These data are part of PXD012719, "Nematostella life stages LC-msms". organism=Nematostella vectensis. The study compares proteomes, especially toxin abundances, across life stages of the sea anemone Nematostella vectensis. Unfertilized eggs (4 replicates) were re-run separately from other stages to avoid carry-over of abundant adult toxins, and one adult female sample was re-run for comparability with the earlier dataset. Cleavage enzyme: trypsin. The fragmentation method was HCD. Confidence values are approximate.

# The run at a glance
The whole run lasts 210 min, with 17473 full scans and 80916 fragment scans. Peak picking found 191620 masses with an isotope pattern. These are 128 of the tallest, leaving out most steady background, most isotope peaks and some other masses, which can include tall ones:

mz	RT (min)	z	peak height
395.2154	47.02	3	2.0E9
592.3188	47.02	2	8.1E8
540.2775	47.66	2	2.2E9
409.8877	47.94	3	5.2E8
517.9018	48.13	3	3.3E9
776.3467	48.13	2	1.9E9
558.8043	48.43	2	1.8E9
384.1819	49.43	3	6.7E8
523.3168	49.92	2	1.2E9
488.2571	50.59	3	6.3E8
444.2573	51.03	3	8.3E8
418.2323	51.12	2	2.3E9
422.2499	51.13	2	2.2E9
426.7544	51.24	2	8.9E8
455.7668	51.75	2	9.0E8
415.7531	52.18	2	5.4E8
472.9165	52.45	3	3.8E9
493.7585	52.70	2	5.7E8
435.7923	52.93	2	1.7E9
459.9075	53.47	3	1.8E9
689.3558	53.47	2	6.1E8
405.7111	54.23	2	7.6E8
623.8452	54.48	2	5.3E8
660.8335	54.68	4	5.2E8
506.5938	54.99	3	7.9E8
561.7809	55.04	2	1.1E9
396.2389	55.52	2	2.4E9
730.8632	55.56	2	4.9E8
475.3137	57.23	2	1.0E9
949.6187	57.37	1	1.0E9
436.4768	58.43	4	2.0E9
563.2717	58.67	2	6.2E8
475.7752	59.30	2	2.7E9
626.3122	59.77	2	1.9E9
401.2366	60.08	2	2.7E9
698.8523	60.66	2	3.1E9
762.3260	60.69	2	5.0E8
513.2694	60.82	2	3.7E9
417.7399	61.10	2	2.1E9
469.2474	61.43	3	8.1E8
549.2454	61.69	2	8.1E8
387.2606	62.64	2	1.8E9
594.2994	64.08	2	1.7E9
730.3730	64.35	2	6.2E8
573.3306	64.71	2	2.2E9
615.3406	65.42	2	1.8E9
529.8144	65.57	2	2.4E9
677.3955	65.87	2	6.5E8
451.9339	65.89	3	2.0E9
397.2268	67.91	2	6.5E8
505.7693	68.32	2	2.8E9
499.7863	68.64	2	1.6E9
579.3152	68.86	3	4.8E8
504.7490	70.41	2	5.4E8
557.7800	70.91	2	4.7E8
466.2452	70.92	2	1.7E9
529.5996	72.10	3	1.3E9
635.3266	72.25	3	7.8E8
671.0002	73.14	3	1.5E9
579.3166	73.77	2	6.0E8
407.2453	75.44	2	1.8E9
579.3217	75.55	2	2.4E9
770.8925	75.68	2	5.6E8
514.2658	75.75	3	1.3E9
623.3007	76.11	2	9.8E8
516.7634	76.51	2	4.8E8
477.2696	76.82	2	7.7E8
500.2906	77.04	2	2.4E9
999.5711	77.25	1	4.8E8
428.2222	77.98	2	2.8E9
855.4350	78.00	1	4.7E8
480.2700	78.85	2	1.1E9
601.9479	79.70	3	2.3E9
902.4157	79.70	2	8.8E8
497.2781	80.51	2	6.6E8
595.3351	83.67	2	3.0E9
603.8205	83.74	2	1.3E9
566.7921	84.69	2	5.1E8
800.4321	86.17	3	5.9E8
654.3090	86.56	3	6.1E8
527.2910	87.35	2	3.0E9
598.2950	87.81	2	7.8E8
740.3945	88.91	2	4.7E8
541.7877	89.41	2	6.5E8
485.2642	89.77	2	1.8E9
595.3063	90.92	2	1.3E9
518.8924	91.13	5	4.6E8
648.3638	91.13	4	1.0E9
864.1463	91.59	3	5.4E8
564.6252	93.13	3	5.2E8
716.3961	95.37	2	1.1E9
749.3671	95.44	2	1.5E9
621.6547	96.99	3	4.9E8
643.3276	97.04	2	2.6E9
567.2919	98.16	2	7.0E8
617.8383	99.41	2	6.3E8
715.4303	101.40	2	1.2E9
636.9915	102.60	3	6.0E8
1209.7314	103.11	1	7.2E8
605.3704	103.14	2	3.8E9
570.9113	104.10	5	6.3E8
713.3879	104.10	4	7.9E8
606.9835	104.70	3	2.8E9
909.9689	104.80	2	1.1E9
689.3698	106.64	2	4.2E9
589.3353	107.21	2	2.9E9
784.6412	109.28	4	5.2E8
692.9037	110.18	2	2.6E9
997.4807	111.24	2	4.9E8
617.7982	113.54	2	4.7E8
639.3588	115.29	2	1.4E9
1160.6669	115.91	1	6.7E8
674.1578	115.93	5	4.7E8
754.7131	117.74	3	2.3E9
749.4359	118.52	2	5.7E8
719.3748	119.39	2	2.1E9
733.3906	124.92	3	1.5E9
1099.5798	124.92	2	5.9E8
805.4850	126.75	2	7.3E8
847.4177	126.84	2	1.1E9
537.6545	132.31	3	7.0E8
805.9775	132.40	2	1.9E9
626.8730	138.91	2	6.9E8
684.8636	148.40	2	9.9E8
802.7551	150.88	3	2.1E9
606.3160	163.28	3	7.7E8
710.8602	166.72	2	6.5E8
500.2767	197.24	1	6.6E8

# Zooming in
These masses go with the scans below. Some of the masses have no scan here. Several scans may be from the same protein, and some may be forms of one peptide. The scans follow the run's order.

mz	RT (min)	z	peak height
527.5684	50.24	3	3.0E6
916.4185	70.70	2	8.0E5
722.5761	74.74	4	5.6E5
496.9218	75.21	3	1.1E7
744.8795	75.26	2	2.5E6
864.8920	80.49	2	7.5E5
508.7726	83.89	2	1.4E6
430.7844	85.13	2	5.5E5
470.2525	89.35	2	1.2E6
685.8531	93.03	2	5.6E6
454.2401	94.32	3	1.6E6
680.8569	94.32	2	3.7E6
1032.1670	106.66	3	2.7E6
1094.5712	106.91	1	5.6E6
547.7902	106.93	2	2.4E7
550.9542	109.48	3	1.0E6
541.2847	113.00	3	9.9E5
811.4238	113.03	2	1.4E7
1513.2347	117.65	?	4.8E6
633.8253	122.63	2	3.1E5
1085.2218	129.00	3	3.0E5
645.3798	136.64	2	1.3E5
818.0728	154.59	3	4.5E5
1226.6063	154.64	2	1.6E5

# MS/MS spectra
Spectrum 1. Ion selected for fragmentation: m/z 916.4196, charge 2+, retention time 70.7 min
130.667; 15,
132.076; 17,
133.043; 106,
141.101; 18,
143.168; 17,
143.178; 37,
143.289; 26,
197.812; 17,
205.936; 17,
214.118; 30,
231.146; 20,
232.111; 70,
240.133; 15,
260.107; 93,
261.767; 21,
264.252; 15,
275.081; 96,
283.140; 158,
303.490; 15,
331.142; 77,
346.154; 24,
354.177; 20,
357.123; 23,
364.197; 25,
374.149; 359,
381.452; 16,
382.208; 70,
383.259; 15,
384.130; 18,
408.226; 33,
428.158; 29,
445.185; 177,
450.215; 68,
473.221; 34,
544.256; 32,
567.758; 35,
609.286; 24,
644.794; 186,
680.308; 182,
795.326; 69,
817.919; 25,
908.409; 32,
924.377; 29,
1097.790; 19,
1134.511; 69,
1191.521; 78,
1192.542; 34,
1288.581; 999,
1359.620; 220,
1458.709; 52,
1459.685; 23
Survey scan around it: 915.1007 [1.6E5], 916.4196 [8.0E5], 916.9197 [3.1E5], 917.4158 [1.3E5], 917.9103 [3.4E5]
Candidate peptides: {"VNC(cam)VAPGPIEDTEGMSR": "firm"}
Source protein: Peroxisomal 2,4-dienoyl-CoA reductase [(3E)-enoyl-CoA-producing] (NEMVEDRAFT_v1g219165, A7SXR1)
Interpreted peaks:
450.215: y_4
680.308: y_6
795.326: y_7
924.377: y_8
1134.511: y_10
567.758: y_10++
1191.521: y_11
1288.581: y_12
644.794: y_12++
1359.620: y_13
1458.709: y_14
214.118: b_2
374.149: b_3
473.221: b_4
544.256: b_5
357.123: b_3-NH3
346.154: a_3
232.111: internal-C(cam)V-CO
260.107: internal-C(cam)V
275.081: internal-NC(cam)
331.142: internal-C(cam)VA
445.185: internal-NC(cam)VA
609.286: internal-PGPIED
133.043: immonium C(cam)

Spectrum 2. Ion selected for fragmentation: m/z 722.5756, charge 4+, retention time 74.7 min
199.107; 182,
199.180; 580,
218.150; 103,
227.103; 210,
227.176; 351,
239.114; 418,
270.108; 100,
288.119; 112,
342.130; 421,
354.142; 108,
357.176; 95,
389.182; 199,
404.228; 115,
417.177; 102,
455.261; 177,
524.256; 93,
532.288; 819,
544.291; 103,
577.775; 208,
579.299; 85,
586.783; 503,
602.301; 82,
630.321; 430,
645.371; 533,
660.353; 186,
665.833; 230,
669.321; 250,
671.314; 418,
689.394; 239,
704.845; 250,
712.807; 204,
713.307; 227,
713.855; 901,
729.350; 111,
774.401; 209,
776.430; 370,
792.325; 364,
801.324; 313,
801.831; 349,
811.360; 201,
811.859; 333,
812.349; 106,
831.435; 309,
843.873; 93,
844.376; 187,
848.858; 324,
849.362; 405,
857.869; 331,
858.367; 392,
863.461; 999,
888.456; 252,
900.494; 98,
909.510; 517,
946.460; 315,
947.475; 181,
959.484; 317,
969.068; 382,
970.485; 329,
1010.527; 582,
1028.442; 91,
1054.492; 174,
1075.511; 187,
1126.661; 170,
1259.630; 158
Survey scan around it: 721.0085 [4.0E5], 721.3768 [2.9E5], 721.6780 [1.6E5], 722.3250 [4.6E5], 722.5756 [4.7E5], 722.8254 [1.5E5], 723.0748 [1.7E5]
Candidate peptides: {"THDATSSYQSPHSDSLPEDGEIGAWAK selected as M+1": "good"}
Source protein: UBC core domain-containing protein (NEMVEDRAFT_v1g198482, A7RKM3)
Interpreted peaks:
218.150: y_2
404.228: y_3
532.288: y_5
645.371: y_6
831.435: y_8
946.460: y_9
1075.511: y_10
586.783: y_11++
239.114: b_2
354.142: b_3
801.324: b_15++
857.869: b_16++
1028.442: b_19++
577.775: y_11-H2O++
792.325: b_15-H2O++
848.858: b_16-H2O++
849.362: b_16-NH3++
270.108: internal-DAT-H2O
288.119: internal-DAT
342.130: internal-PED
357.176: internal-GEIG
801.831: b_15++ M+1
858.367: b_16++ M+1

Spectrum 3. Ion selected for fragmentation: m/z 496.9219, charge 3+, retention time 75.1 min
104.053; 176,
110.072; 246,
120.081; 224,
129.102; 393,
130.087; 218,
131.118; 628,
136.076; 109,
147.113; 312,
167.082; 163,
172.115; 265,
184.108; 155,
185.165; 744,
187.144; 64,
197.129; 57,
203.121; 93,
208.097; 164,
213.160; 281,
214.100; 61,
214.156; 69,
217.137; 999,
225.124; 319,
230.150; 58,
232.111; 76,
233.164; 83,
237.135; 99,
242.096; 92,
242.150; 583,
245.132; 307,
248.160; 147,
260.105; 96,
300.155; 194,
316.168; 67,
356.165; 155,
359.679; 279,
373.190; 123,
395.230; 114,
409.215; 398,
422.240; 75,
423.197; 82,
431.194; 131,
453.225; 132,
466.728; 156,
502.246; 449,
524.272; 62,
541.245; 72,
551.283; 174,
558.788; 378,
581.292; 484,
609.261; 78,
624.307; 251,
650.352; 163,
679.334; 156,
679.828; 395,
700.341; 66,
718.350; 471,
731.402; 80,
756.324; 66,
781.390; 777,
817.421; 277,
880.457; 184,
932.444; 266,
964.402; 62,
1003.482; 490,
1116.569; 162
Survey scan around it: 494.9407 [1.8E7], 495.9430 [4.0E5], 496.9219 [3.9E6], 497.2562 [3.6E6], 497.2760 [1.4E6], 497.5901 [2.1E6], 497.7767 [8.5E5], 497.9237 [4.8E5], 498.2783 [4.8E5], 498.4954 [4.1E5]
Candidate peptides: {"IQMLADVHGEFTK": "firm"}
Source protein: Peroxiredoxin-5 (NEMVEDRAFT_v1g211830, A7SG98)
Interpreted peaks:
147.113: y_1
248.160: y_2
395.230: y_3
524.272: y_4
581.292: y_5
718.350: y_6
359.679: y_6++
817.421: y_7
409.215: y_7++
932.444: y_8
466.728: y_8++
1003.482: y_9
502.246: y_9++
1116.569: y_10
558.788: y_10++
624.307: y_11++
242.150: b_2
373.190: b_3
129.102: y_1-H2O
130.087: y_1-NH3
230.150: y_2-H2O
700.341: y_6-H2O
679.334: y_12-H2O++
679.828: y_12-NH3++
225.124: b_2-NH3
356.165: b_3-NH3
214.156: a_2
217.137: internal-ML-CO
232.111: internal-QM-CO
237.135: internal-VH
245.132: internal-ML
260.105: internal-QM
300.155: internal-LAD
316.168: internal-MLA
423.197: internal-ADVH
431.194: internal-MLAD
104.053: immonium M
110.072: immonium H
120.081: immonium F

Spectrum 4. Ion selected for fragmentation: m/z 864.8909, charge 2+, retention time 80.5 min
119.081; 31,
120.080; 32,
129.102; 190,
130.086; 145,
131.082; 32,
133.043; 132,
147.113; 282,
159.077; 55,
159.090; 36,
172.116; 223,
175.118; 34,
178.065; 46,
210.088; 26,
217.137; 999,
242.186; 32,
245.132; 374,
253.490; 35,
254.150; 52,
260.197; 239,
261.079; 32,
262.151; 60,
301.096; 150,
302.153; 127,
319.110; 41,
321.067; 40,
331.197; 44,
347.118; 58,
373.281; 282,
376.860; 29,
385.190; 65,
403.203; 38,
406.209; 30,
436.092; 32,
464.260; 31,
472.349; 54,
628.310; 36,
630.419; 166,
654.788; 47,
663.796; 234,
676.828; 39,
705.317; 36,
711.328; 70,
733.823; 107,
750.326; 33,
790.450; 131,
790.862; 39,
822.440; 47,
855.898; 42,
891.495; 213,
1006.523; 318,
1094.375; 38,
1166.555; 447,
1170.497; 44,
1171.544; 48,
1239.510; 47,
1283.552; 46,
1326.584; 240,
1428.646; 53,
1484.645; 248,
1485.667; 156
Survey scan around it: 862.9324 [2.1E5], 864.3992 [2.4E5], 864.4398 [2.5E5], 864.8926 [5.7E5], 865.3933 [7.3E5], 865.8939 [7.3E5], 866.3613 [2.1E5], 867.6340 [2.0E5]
Candidate peptides: {"MLGTC(cam)C(cam)DTC(cam)GTVLLK": "firm"}
Source protein: Sjoegren syndrome/scleroderma autoantigen 1 homolog (NEMVEDRAFT_v1g206858, A7S4X2)
Interpreted peaks:
147.113: y_1
260.197: y_2
373.281: y_3
472.349: y_4
630.419: y_6
790.450: y_7
891.495: y_8
1006.523: y_9
1166.555: y_10
1326.584: y_11
663.796: y_11++
1484.645: y_13
245.132: b_2
302.153: b_3
403.203: b_4
129.102: y_1-H2O
130.086: y_1-NH3
242.186: y_2-H2O
654.788: y_11-H2O++
705.317: y_12-H2O++
733.823: y_13-H2O++
790.862: y_14-NH3++
385.190: b_4-H2O
217.137: a_2
131.082: internal-GT-CO
159.077: internal-GT
321.067: internal-C(cam)C(cam)
436.092: internal-C(cam)C(cam)D
133.043: immonium C(cam)

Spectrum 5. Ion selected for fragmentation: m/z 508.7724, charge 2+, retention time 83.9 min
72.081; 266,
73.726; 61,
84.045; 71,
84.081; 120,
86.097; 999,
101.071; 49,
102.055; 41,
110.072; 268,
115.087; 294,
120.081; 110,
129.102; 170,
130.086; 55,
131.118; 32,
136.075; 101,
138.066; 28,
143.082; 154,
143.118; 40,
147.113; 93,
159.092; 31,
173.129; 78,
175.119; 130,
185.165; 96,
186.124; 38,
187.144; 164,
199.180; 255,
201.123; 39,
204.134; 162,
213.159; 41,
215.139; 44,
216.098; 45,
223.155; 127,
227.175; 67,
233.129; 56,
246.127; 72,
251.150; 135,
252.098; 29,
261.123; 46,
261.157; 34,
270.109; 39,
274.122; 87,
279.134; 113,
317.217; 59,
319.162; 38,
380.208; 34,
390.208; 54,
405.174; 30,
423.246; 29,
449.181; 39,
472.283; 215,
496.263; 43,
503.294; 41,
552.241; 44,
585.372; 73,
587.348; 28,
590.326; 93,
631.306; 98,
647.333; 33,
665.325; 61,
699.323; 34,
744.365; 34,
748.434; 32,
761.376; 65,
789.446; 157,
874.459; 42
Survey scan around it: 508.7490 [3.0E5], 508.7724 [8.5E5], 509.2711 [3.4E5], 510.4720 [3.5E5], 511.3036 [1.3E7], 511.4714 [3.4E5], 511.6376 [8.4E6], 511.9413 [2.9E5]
Candidate peptides: {"HLFWDIGK selected as M+1": "tentative"}
Source protein: Uncharacterized protein (NEMVEDRAFT_v1g244414, A7SD28), if the peptide is right
Interpreted peaks:
147.113: y_1
204.134: y_2
317.217: y_3
251.150: b_2
699.323: b_5
129.102: y_1-H2O
130.086: y_1-NH3
186.124: y_2-H2O
380.208: b_3-H2O
223.155: a_2
449.181: internal-FWD
84.081: immonium K-NH3
86.097: immonium L/I
110.072: immonium H
120.081: immonium F
159.092: immonium W

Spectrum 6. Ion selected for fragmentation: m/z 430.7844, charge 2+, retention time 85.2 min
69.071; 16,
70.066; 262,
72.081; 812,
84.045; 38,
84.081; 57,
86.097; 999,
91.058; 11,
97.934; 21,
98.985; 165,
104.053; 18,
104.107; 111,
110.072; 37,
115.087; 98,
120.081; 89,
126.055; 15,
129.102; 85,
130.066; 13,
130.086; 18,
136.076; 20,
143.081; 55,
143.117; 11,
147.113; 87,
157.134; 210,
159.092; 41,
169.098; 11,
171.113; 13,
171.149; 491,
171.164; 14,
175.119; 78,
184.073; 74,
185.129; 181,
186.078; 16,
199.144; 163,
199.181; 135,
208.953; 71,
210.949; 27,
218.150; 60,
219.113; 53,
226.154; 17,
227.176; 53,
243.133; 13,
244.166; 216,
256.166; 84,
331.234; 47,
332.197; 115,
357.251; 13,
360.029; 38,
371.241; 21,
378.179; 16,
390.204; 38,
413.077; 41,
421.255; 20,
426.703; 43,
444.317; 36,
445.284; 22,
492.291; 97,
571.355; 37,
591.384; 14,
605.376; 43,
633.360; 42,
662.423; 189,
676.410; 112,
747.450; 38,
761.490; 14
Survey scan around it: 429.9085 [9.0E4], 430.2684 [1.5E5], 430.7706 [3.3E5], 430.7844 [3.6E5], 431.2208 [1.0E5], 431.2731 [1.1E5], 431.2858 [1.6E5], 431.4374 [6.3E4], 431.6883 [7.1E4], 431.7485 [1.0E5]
Candidate peptides: {"VVAFLLAK": "firm"}
Source protein: Maestro heat-like repeat-containing protein family member 1 (NEMVEDRAFT_v1g89449, A7RPZ1)
Interpreted peaks:
147.113: y_1
218.150: y_2
331.234: y_3
444.317: y_4
591.384: y_5
662.423: y_6
761.490: y_7
199.144: b_2
129.102: y_1-H2O
130.086: y_1-NH3
171.149: a_2
143.117: internal-VA-CO
171.113: internal-VA
199.181: internal-LL-CO
219.113: internal-AF
227.176: internal-LL
332.197: internal-AFL
445.284: internal-AFLL
72.081: immonium V
84.081: immonium K-NH3
86.097: immonium L/I
120.081: immonium F
Looks chimeric with: LAALAVFR (2+), giving y_1 175.119, b_2 185.129, b_3 256.166, y_3 421.255, y_4 492.291, y_5 605.376, y_6 676.410, y_7 747.450

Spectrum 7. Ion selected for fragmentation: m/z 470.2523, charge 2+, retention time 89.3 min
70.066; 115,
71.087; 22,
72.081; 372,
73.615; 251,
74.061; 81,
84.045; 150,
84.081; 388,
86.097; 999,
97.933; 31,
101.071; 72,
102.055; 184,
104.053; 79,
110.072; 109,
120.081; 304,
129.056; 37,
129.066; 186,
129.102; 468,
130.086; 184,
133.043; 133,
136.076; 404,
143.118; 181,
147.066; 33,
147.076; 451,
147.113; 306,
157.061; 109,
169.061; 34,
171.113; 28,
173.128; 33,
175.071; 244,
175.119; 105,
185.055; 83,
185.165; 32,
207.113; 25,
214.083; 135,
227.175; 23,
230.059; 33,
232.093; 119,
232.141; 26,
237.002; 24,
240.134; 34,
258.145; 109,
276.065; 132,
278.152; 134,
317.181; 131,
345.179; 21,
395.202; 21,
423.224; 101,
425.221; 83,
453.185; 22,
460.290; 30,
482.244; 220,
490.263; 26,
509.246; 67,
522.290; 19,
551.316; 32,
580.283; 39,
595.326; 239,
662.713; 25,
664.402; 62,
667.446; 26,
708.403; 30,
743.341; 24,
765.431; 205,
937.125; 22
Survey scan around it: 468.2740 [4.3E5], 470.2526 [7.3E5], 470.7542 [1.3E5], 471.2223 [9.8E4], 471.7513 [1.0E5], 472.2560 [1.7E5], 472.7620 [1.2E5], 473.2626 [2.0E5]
Candidate peptides: {"SSGILGFMK": "firm"}
Source protein: Maestro heat-like repeat-containing protein family member 1 (NEMVEDRAFT_v1g89449, A7RPZ1)
Interpreted peaks:
147.113: y_1
278.152: y_2
425.221: y_3
482.244: y_4
595.326: y_5
708.403: y_6
765.431: y_7
175.071: b_2
232.093: b_3
345.179: b_4
129.102: y_1-H2O
130.086: y_1-NH3
157.061: b_2-H2O
214.083: b_3-H2O
147.076: a_2
317.181: a_4
143.118: internal-GI-CO
171.113: internal-GI
227.175: internal-IL
240.134: internal-SGI-H2O
258.145: internal-SGI
84.081: immonium K-NH3
86.097: immonium L/I
104.053: immonium M
120.081: immonium F

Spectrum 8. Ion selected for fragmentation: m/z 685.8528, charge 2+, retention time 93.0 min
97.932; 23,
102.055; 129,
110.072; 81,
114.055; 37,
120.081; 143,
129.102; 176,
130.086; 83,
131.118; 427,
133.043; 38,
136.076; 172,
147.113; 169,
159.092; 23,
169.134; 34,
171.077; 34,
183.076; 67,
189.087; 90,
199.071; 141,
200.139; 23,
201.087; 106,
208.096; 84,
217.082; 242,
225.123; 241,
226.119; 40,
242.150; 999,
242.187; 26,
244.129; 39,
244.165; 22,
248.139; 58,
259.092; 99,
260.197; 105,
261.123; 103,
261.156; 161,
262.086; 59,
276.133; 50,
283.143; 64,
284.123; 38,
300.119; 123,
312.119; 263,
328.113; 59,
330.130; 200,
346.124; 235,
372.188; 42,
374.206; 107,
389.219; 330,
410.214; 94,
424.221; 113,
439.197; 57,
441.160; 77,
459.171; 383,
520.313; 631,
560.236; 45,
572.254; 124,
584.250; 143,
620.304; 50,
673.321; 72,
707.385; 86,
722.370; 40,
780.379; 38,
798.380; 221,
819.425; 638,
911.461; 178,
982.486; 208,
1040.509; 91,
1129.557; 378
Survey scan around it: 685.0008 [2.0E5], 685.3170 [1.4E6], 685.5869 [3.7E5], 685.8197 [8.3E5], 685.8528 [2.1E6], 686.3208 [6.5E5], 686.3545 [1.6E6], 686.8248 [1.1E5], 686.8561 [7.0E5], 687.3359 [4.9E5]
Candidate peptides: {"IQFYPSDPYLK": "firm"}
Source protein: Glutathione S-transferase omega (NEMVEDRAFT_v1g202412, A7RUN2)
Interpreted peaks:
147.113: y_1
260.197: y_2
520.313: y_4
722.370: y_6
819.425: y_7
410.214: y_7++
982.486: y_8
1129.557: y_9
242.150: b_2
389.219: b_3
129.102: y_1-H2O
130.086: y_1-NH3
242.187: y_2-H2O
620.304: y_10-H2O++
225.123: b_2-NH3
372.188: b_3-NH3
248.139: internal-QF-CO
261.123: internal-YP
276.133: internal-QF
300.119: internal-PSD
374.206: internal-PYL
439.197: internal-QFY
560.236: internal-PSDPY
673.321: internal-PSDPYL
120.081: immonium F
136.076: immonium Y

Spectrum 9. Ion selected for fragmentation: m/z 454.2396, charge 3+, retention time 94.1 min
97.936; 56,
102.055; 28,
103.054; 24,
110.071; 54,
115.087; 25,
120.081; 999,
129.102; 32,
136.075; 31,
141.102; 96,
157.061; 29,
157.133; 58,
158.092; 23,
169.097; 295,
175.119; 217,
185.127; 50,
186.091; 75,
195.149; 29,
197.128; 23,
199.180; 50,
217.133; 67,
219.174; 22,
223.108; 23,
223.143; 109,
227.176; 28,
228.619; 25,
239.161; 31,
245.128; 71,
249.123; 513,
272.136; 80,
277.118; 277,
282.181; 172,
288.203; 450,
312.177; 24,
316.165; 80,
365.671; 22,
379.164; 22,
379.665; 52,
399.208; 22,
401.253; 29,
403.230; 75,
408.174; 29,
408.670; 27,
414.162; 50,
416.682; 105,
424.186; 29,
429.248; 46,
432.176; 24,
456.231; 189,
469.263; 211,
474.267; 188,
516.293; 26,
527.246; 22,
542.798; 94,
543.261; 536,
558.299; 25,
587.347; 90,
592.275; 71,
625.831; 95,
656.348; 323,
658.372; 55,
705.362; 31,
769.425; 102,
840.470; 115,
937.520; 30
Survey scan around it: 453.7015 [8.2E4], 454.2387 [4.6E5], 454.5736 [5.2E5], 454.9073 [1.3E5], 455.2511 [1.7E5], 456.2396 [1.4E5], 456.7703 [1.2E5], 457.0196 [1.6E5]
Candidate peptides: {"FEFPALLSGSHR": "firm"}
Source protein: Uncharacterized protein (NEMVEDRAFT_v1g244414, A7SD28)
Interpreted peaks:
175.119: y_1
312.177: y_2
399.208: y_3
456.231: y_4
228.619: y_4++
543.261: y_5
272.136: y_5++
656.348: y_6
769.425: y_7
840.470: y_8
937.520: y_9
469.263: y_9++
542.798: y_10++
277.118: b_2
424.186: b_3
592.275: b_5
705.362: b_6
158.092: y_1-NH3
249.123: a_2
141.102: internal-PA-CO
157.133: internal-AL-CO
169.097: internal-PA
185.127: internal-AL
199.180: internal-LL-CO
217.133: internal-FP-CO
227.176: internal-LL
245.128: internal-FP
282.181: internal-PAL
316.165: internal-FPA
429.248: internal-FPAL
102.055: immonium E
110.071: immonium H
120.081: immonium F

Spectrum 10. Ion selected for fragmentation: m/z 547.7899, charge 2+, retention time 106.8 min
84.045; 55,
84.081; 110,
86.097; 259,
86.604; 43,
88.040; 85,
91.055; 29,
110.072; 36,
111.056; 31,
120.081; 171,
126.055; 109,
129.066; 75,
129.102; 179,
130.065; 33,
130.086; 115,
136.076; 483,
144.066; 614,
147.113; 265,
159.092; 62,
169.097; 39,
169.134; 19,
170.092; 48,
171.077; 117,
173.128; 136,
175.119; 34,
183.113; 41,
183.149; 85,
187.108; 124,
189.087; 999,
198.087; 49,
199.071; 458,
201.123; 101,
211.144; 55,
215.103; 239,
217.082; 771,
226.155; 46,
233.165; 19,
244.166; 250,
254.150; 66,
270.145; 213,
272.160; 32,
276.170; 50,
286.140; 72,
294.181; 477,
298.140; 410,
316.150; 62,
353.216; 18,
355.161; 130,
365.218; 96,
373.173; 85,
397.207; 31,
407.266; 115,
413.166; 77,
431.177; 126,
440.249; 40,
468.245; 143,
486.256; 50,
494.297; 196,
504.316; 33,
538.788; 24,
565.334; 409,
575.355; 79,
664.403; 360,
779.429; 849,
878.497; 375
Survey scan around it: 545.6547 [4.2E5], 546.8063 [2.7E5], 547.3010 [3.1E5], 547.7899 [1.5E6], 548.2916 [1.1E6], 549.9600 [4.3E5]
Candidate peptides: {"DTVDVASLFK": "firm"}
Source protein: Peroxiredoxin-5 (NEMVEDRAFT_v1g211830, A7SG98)
Interpreted peaks:
147.113: y_1
294.181: y_2
407.266: y_3
494.297: y_4
565.334: y_5
664.403: y_6
779.429: y_7
878.497: y_8
217.082: b_2
316.150: b_3
431.177: b_4
129.102: y_1-H2O
130.086: y_1-NH3
276.170: y_2-H2O
199.071: b_2-H2O
298.140: b_3-H2O
413.166: b_4-H2O
88.040: a_1
189.087: a_2
538.788: parent-H2O++
173.128: internal-TV-CO
183.113: internal-TV-H2O
187.108: internal-VD-CO
201.123: internal-TV
215.103: internal-VD
254.150: internal-ASL-H2O
272.160: internal-ASL
286.140: internal-DVA
373.173: internal-DVAS
84.081: immonium K-NH3
86.097: immonium L/I
120.081: immonium F

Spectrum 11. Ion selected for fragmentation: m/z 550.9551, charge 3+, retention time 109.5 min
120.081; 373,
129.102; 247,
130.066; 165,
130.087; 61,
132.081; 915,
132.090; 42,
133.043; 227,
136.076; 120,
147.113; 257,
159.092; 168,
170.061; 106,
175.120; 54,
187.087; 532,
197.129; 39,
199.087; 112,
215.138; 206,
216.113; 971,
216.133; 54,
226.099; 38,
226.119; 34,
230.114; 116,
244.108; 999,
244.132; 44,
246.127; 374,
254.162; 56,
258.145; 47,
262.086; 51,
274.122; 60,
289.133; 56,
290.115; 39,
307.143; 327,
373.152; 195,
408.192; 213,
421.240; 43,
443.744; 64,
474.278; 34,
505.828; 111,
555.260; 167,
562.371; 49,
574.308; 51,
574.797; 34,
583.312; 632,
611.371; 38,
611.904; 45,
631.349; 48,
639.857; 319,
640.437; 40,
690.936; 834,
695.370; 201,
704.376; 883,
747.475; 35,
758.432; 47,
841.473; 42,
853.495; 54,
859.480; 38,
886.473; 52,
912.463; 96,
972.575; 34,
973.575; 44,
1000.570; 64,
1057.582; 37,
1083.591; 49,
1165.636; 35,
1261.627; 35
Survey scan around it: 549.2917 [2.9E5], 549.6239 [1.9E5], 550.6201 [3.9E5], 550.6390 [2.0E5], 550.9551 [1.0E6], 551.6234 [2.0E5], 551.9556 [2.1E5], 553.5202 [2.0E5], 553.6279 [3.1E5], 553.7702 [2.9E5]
Candidate peptides: {"GWELPRPFIFTC(cam)K": "firm"}
Source protein: Uncharacterized protein (NEMVEDRAFT_v1g244414, A7SD28)
Interpreted peaks:
147.113: y_1
307.143: y_2
408.192: y_3
555.260: y_4
912.463: y_7
583.312: y_9++
639.857: y_10++
704.376: y_11++
244.108: b_2
373.152: b_3
129.102: y_1-H2O
130.087: y_1-NH3
289.133: y_2-H2O
290.115: y_2-NH3
574.308: y_9-H2O++
574.797: y_9-NH3++
631.349: y_10-NH3++
695.370: y_11-H2O++
226.099: b_2-H2O
216.113: a_2
254.162: internal-PR
262.086: internal-TC(cam)
611.371: internal-PRPFI
758.432: internal-PRPFIF
120.081: immonium F
133.043: immonium C(cam)
159.092: immonium W

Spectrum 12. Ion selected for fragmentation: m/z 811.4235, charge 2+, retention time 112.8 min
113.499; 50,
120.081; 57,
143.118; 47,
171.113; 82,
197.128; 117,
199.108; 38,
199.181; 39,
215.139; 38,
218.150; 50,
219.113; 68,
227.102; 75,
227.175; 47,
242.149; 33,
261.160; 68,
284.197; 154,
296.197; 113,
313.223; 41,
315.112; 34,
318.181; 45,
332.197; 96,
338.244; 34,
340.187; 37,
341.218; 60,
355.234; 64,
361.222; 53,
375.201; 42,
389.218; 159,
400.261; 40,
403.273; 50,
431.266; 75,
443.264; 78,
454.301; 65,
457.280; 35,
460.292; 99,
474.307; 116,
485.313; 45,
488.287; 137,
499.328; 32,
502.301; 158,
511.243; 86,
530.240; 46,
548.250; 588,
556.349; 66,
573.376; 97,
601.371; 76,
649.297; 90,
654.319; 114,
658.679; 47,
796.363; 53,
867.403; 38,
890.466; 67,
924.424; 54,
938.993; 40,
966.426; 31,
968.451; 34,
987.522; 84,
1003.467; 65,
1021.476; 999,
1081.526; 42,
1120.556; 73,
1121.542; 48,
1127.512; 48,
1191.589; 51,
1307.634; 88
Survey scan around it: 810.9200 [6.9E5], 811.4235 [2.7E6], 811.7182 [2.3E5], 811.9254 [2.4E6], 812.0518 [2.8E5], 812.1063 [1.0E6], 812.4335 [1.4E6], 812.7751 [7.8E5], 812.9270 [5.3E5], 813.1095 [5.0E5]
Candidate peptides: {"GILFAVPGAFTPGC(cam)SK": "firm"}
Source protein: Peroxiredoxin-5 (NEMVEDRAFT_v1g211830, A7SG98)
Interpreted peaks:
548.250: y_5
649.297: y_6
796.363: y_7
867.403: y_8
924.424: y_9
1021.476: y_10
511.243: y_10++
1120.556: y_11
1191.589: y_12
171.113: b_2
284.197: b_3
431.266: b_4
502.301: b_5
601.371: b_6
530.240: y_5-H2O
1003.467: y_10-H2O
143.118: a_2
403.273: a_4
474.307: a_5
573.376: a_6
197.128: internal-VP
199.108: internal-TP
199.181: internal-IL-CO
219.113: internal-FA
227.175: internal-IL
261.160: internal-LF
315.112: internal-PGC(cam)
318.181: internal-FAV
332.197: internal-LFA
120.081: immonium F

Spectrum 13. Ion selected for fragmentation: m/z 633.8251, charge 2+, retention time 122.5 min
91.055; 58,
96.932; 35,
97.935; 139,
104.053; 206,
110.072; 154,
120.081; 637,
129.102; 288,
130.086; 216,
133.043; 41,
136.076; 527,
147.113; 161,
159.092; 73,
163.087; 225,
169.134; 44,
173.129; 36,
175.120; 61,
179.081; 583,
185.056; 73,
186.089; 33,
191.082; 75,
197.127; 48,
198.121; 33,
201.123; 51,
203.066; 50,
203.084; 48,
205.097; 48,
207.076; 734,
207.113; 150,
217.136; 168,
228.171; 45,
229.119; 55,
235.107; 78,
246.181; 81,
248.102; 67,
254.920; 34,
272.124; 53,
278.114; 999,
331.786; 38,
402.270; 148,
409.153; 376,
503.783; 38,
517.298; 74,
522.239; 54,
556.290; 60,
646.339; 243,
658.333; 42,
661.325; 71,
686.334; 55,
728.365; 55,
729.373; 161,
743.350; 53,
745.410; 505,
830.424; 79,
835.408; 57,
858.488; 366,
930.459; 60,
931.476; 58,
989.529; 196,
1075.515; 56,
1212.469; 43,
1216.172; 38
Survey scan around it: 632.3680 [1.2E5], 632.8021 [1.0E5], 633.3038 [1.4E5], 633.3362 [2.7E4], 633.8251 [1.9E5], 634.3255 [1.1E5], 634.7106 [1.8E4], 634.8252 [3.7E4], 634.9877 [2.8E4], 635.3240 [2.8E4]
Candidate peptides: {"(carb)-YAMLVEDGVVK": "good"}
Source protein: Peroxiredoxin-5 (NEMVEDRAFT_v1g211830, A7SG98)
Interpreted peaks:
147.113: y_1
246.181: y_2
402.270: y_4
517.298: y_5
646.339: y_6
745.410: y_7
858.488: y_8
989.529: y_9
207.076: b_1
278.114: b_2
409.153: b_3
522.239: b_4
129.102: y_1-H2O
130.086: y_1-NH3
228.171: y_2-H2O
179.081: a_1
201.123: internal-VE-CO
203.084: internal-AM
229.119: internal-VE
272.124: internal-DGV
104.053: immonium M
136.076: immonium Y

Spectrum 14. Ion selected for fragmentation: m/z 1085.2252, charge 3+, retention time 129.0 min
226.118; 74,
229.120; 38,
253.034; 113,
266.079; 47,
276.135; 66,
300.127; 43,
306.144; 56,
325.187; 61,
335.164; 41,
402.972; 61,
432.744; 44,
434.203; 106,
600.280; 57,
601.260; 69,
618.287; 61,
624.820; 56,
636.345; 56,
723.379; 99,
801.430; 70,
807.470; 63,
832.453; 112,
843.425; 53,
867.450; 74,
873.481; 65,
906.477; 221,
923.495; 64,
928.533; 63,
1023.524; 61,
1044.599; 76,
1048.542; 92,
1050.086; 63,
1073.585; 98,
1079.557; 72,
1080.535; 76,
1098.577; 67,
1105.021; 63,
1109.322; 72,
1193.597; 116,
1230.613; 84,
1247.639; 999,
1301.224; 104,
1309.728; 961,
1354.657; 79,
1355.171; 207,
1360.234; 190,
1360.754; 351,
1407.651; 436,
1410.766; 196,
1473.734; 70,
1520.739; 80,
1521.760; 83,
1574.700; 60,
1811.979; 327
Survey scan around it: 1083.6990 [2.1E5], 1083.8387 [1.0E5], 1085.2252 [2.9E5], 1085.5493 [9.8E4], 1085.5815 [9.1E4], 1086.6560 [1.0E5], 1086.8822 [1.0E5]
Candidate peptides: {"TFNKIDIIVNNAAGNFLC(cam)PAENLSYNAIR selected as M+1": "good"}
Source protein: Peroxisomal 2,4-dienoyl-CoA reductase [(3E)-enoyl-CoA-producing] (NEMVEDRAFT_v1g219165, A7SXR1)
Interpreted peaks:
636.345: y_5
723.379: y_6
1079.557: y_9
1247.639: y_11
1407.651: y_12
1520.739: y_13
1105.021: y_20++
832.453: b_7
1044.599: b_9
923.495: b_17++
1230.613: y_11-NH3
300.127: internal-NNA

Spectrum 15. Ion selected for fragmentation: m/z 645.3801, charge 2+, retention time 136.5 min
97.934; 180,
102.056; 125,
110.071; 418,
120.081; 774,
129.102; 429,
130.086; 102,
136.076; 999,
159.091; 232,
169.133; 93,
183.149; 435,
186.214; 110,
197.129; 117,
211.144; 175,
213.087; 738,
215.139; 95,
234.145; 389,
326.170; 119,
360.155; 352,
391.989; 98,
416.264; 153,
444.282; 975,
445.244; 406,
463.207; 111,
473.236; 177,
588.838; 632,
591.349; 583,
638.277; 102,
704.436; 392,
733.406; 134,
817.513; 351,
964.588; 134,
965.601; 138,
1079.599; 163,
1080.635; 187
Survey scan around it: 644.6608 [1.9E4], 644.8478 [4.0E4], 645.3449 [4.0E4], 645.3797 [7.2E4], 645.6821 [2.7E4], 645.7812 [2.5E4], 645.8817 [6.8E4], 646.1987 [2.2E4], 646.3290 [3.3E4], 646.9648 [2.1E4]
Candidate peptides: {"LPDFLLFPLSK": "firm"}
Source protein: UBC core domain-containing protein (NEMVEDRAFT_v1g198482, A7RKM3)
Interpreted peaks:
234.145: y_2
444.282: y_4
591.349: y_5
704.436: y_6
817.513: y_7
964.588: y_8
1079.599: y_9
588.838: y_10++
211.144: b_2
326.170: b_3
473.236: b_4
129.102: y_1-H2O
130.086: y_1-NH3
183.149: a_2
445.244: a_4
213.087: internal-PD
360.155: internal-PDF
120.081: immonium F

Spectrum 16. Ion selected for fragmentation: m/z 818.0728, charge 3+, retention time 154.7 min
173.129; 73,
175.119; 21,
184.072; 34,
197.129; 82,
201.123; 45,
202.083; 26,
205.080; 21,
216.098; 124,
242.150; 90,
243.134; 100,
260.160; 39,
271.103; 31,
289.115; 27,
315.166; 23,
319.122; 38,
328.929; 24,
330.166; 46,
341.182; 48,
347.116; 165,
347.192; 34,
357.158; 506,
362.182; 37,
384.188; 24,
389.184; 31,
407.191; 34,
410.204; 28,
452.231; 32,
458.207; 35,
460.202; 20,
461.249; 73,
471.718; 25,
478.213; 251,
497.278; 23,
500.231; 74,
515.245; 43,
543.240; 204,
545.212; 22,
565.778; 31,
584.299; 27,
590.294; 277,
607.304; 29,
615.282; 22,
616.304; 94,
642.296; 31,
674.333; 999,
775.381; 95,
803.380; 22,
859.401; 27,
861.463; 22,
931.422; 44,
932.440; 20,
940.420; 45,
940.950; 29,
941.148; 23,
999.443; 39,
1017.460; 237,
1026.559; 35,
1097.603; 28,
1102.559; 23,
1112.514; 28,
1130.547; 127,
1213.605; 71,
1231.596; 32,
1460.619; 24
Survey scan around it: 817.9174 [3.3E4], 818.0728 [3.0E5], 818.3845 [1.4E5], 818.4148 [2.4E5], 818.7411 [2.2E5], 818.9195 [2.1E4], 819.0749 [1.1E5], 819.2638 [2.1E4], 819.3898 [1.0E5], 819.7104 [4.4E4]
Candidate peptides: {"(pyro)-QLHVEPDGTGLTC(cam)SLSNSILSQL": "firm"}
Source protein: Peroxiredoxin-5 (NEMVEDRAFT_v1g211830, A7SG98)
Interpreted peaks:
260.160: y_2
347.192: y_3
861.463: y_8
362.182: b_3
461.249: b_4
590.294: b_5
859.401: b_8
1017.460: b_10
1130.547: b_11
565.778: b_11++
1231.596: b_12
616.304: b_12++
940.420: b_18++
242.150: y_2-H2O
243.134: y_2-NH3
330.166: y_3-NH3
471.718: b_9-H2O++
999.443: b_10-H2O
500.231: b_10-H2O++
607.304: b_12-H2O++
931.422: b_18-H2O++
197.129: a_2
1102.559: a_11
216.098: internal-GTG
271.103: internal-SNS-H2O
289.115: internal-SNS
315.166: internal-LSN

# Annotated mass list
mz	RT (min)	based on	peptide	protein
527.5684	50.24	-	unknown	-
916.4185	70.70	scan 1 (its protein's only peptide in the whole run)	VNC(cam)VAPGPIEDTEGMSR	Peroxisomal 2,4-dienoyl-CoA reductase [(3E)-enoyl-CoA-producing] (A7SXR1) (rests on one peptide)
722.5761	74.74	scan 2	THDATSSYQSPHSDSLPEDGEIGAWAK selected as M+1	UBC core domain-containing protein (A7RKM3)
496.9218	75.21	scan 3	IQMLADVHGEFTK	Peroxiredoxin-5 (A7SG98)
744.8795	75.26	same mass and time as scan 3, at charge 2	IQMLADVHGEFTK	Peroxiredoxin-5 (A7SG98)
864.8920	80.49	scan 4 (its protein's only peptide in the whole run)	MLGTC(cam)C(cam)DTC(cam)GTVLLK	Sjoegren syndrome/scleroderma autoantigen 1 homolog (A7S4X2) (rests on one peptide)
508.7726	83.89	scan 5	HLFWDIGK selected as M+1 (uncertain)	Uncharacterized protein (A7SD28), if the peptide is right
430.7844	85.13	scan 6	VVAFLLAK	Maestro heat-like repeat-containing protein family member 1 (A7RPZ1)
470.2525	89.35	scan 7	SSGILGFMK	Maestro heat-like repeat-containing protein family member 1 (A7RPZ1)
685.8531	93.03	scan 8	IQFYPSDPYLK	Glutathione S-transferase omega (A7RUN2)
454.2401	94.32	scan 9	FEFPALLSGSHR	Uncharacterized protein (A7SD28)
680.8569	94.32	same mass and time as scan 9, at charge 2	FEFPALLSGSHR	Uncharacterized protein (A7SD28)
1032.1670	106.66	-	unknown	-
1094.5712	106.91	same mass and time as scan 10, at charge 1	DTVDVASLFK	Peroxiredoxin-5 (A7SG98)
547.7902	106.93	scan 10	DTVDVASLFK	Peroxiredoxin-5 (A7SG98)
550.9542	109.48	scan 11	GWELPRPFIFTC(cam)K	Uncharacterized protein (A7SD28)
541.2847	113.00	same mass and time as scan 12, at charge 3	GILFAVPGAFTPGC(cam)SK	Peroxiredoxin-5 (A7SG98)
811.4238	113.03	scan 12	GILFAVPGAFTPGC(cam)SK	Peroxiredoxin-5 (A7SG98)
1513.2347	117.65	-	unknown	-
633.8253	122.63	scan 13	(carb)-YAMLVEDGVVK	Peroxiredoxin-5 (A7SG98)
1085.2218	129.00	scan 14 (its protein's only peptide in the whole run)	TFNKIDIIVNNAAGNFLC(cam)PAENLSYNAIR selected as M+1	Peroxisomal 2,4-dienoyl-CoA reductase [(3E)-enoyl-CoA-producing] (A7SXR1) (rests on one peptide)
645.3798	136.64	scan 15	LPDFLLFPLSK	UBC core domain-containing protein (A7RKM3)
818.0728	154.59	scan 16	(pyro)-QLHVEPDGTGLTC(cam)SLSNSILSQL	Peroxiredoxin-5 (A7SG98)
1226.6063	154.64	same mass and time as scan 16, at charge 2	(pyro)-QLHVEPDGTGLTC(cam)SLSNSILSQL	Peroxiredoxin-5 (A7SG98)

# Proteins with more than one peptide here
- Scans 1 and 14: 2 peptides of Peroxisomal 2,4-dienoyl-CoA reductase [(3E)-enoyl-CoA-producing] (NEMVEDRAFT_v1g219165, A7SXR1). These scans cover residues 100-128 and 189-205 of its 271 residues.
- Scans 2 and 15: 2 peptides of UBC core domain-containing protein (NEMVEDRAFT_v1g198482, A7RKM3). These scans cover residues 309-335 and 990-1000 of its 1038 residues.
- Scans 3, 10, 12, 13 and 16: 5 peptides of Peroxiredoxin-5 (NEMVEDRAFT_v1g211830, A7SG98). These scans cover residues 21-30, 34-49, 94-106 and 126-159 of its 159 residues.
- Scans 6 and 7: 2 peptides of Maestro heat-like repeat-containing protein family member 1 (NEMVEDRAFT_v1g89449, A7RPZ1). These scans cover residues 250-257 and 603-611 of its 1495 residues.
- Scans 9 and 11: 2 peptides of Uncharacterized protein (NEMVEDRAFT_v1g244414, A7SD28). These scans cover residues 60-71 and 104-116 of its 169 residues. Scan 5 may belong here too.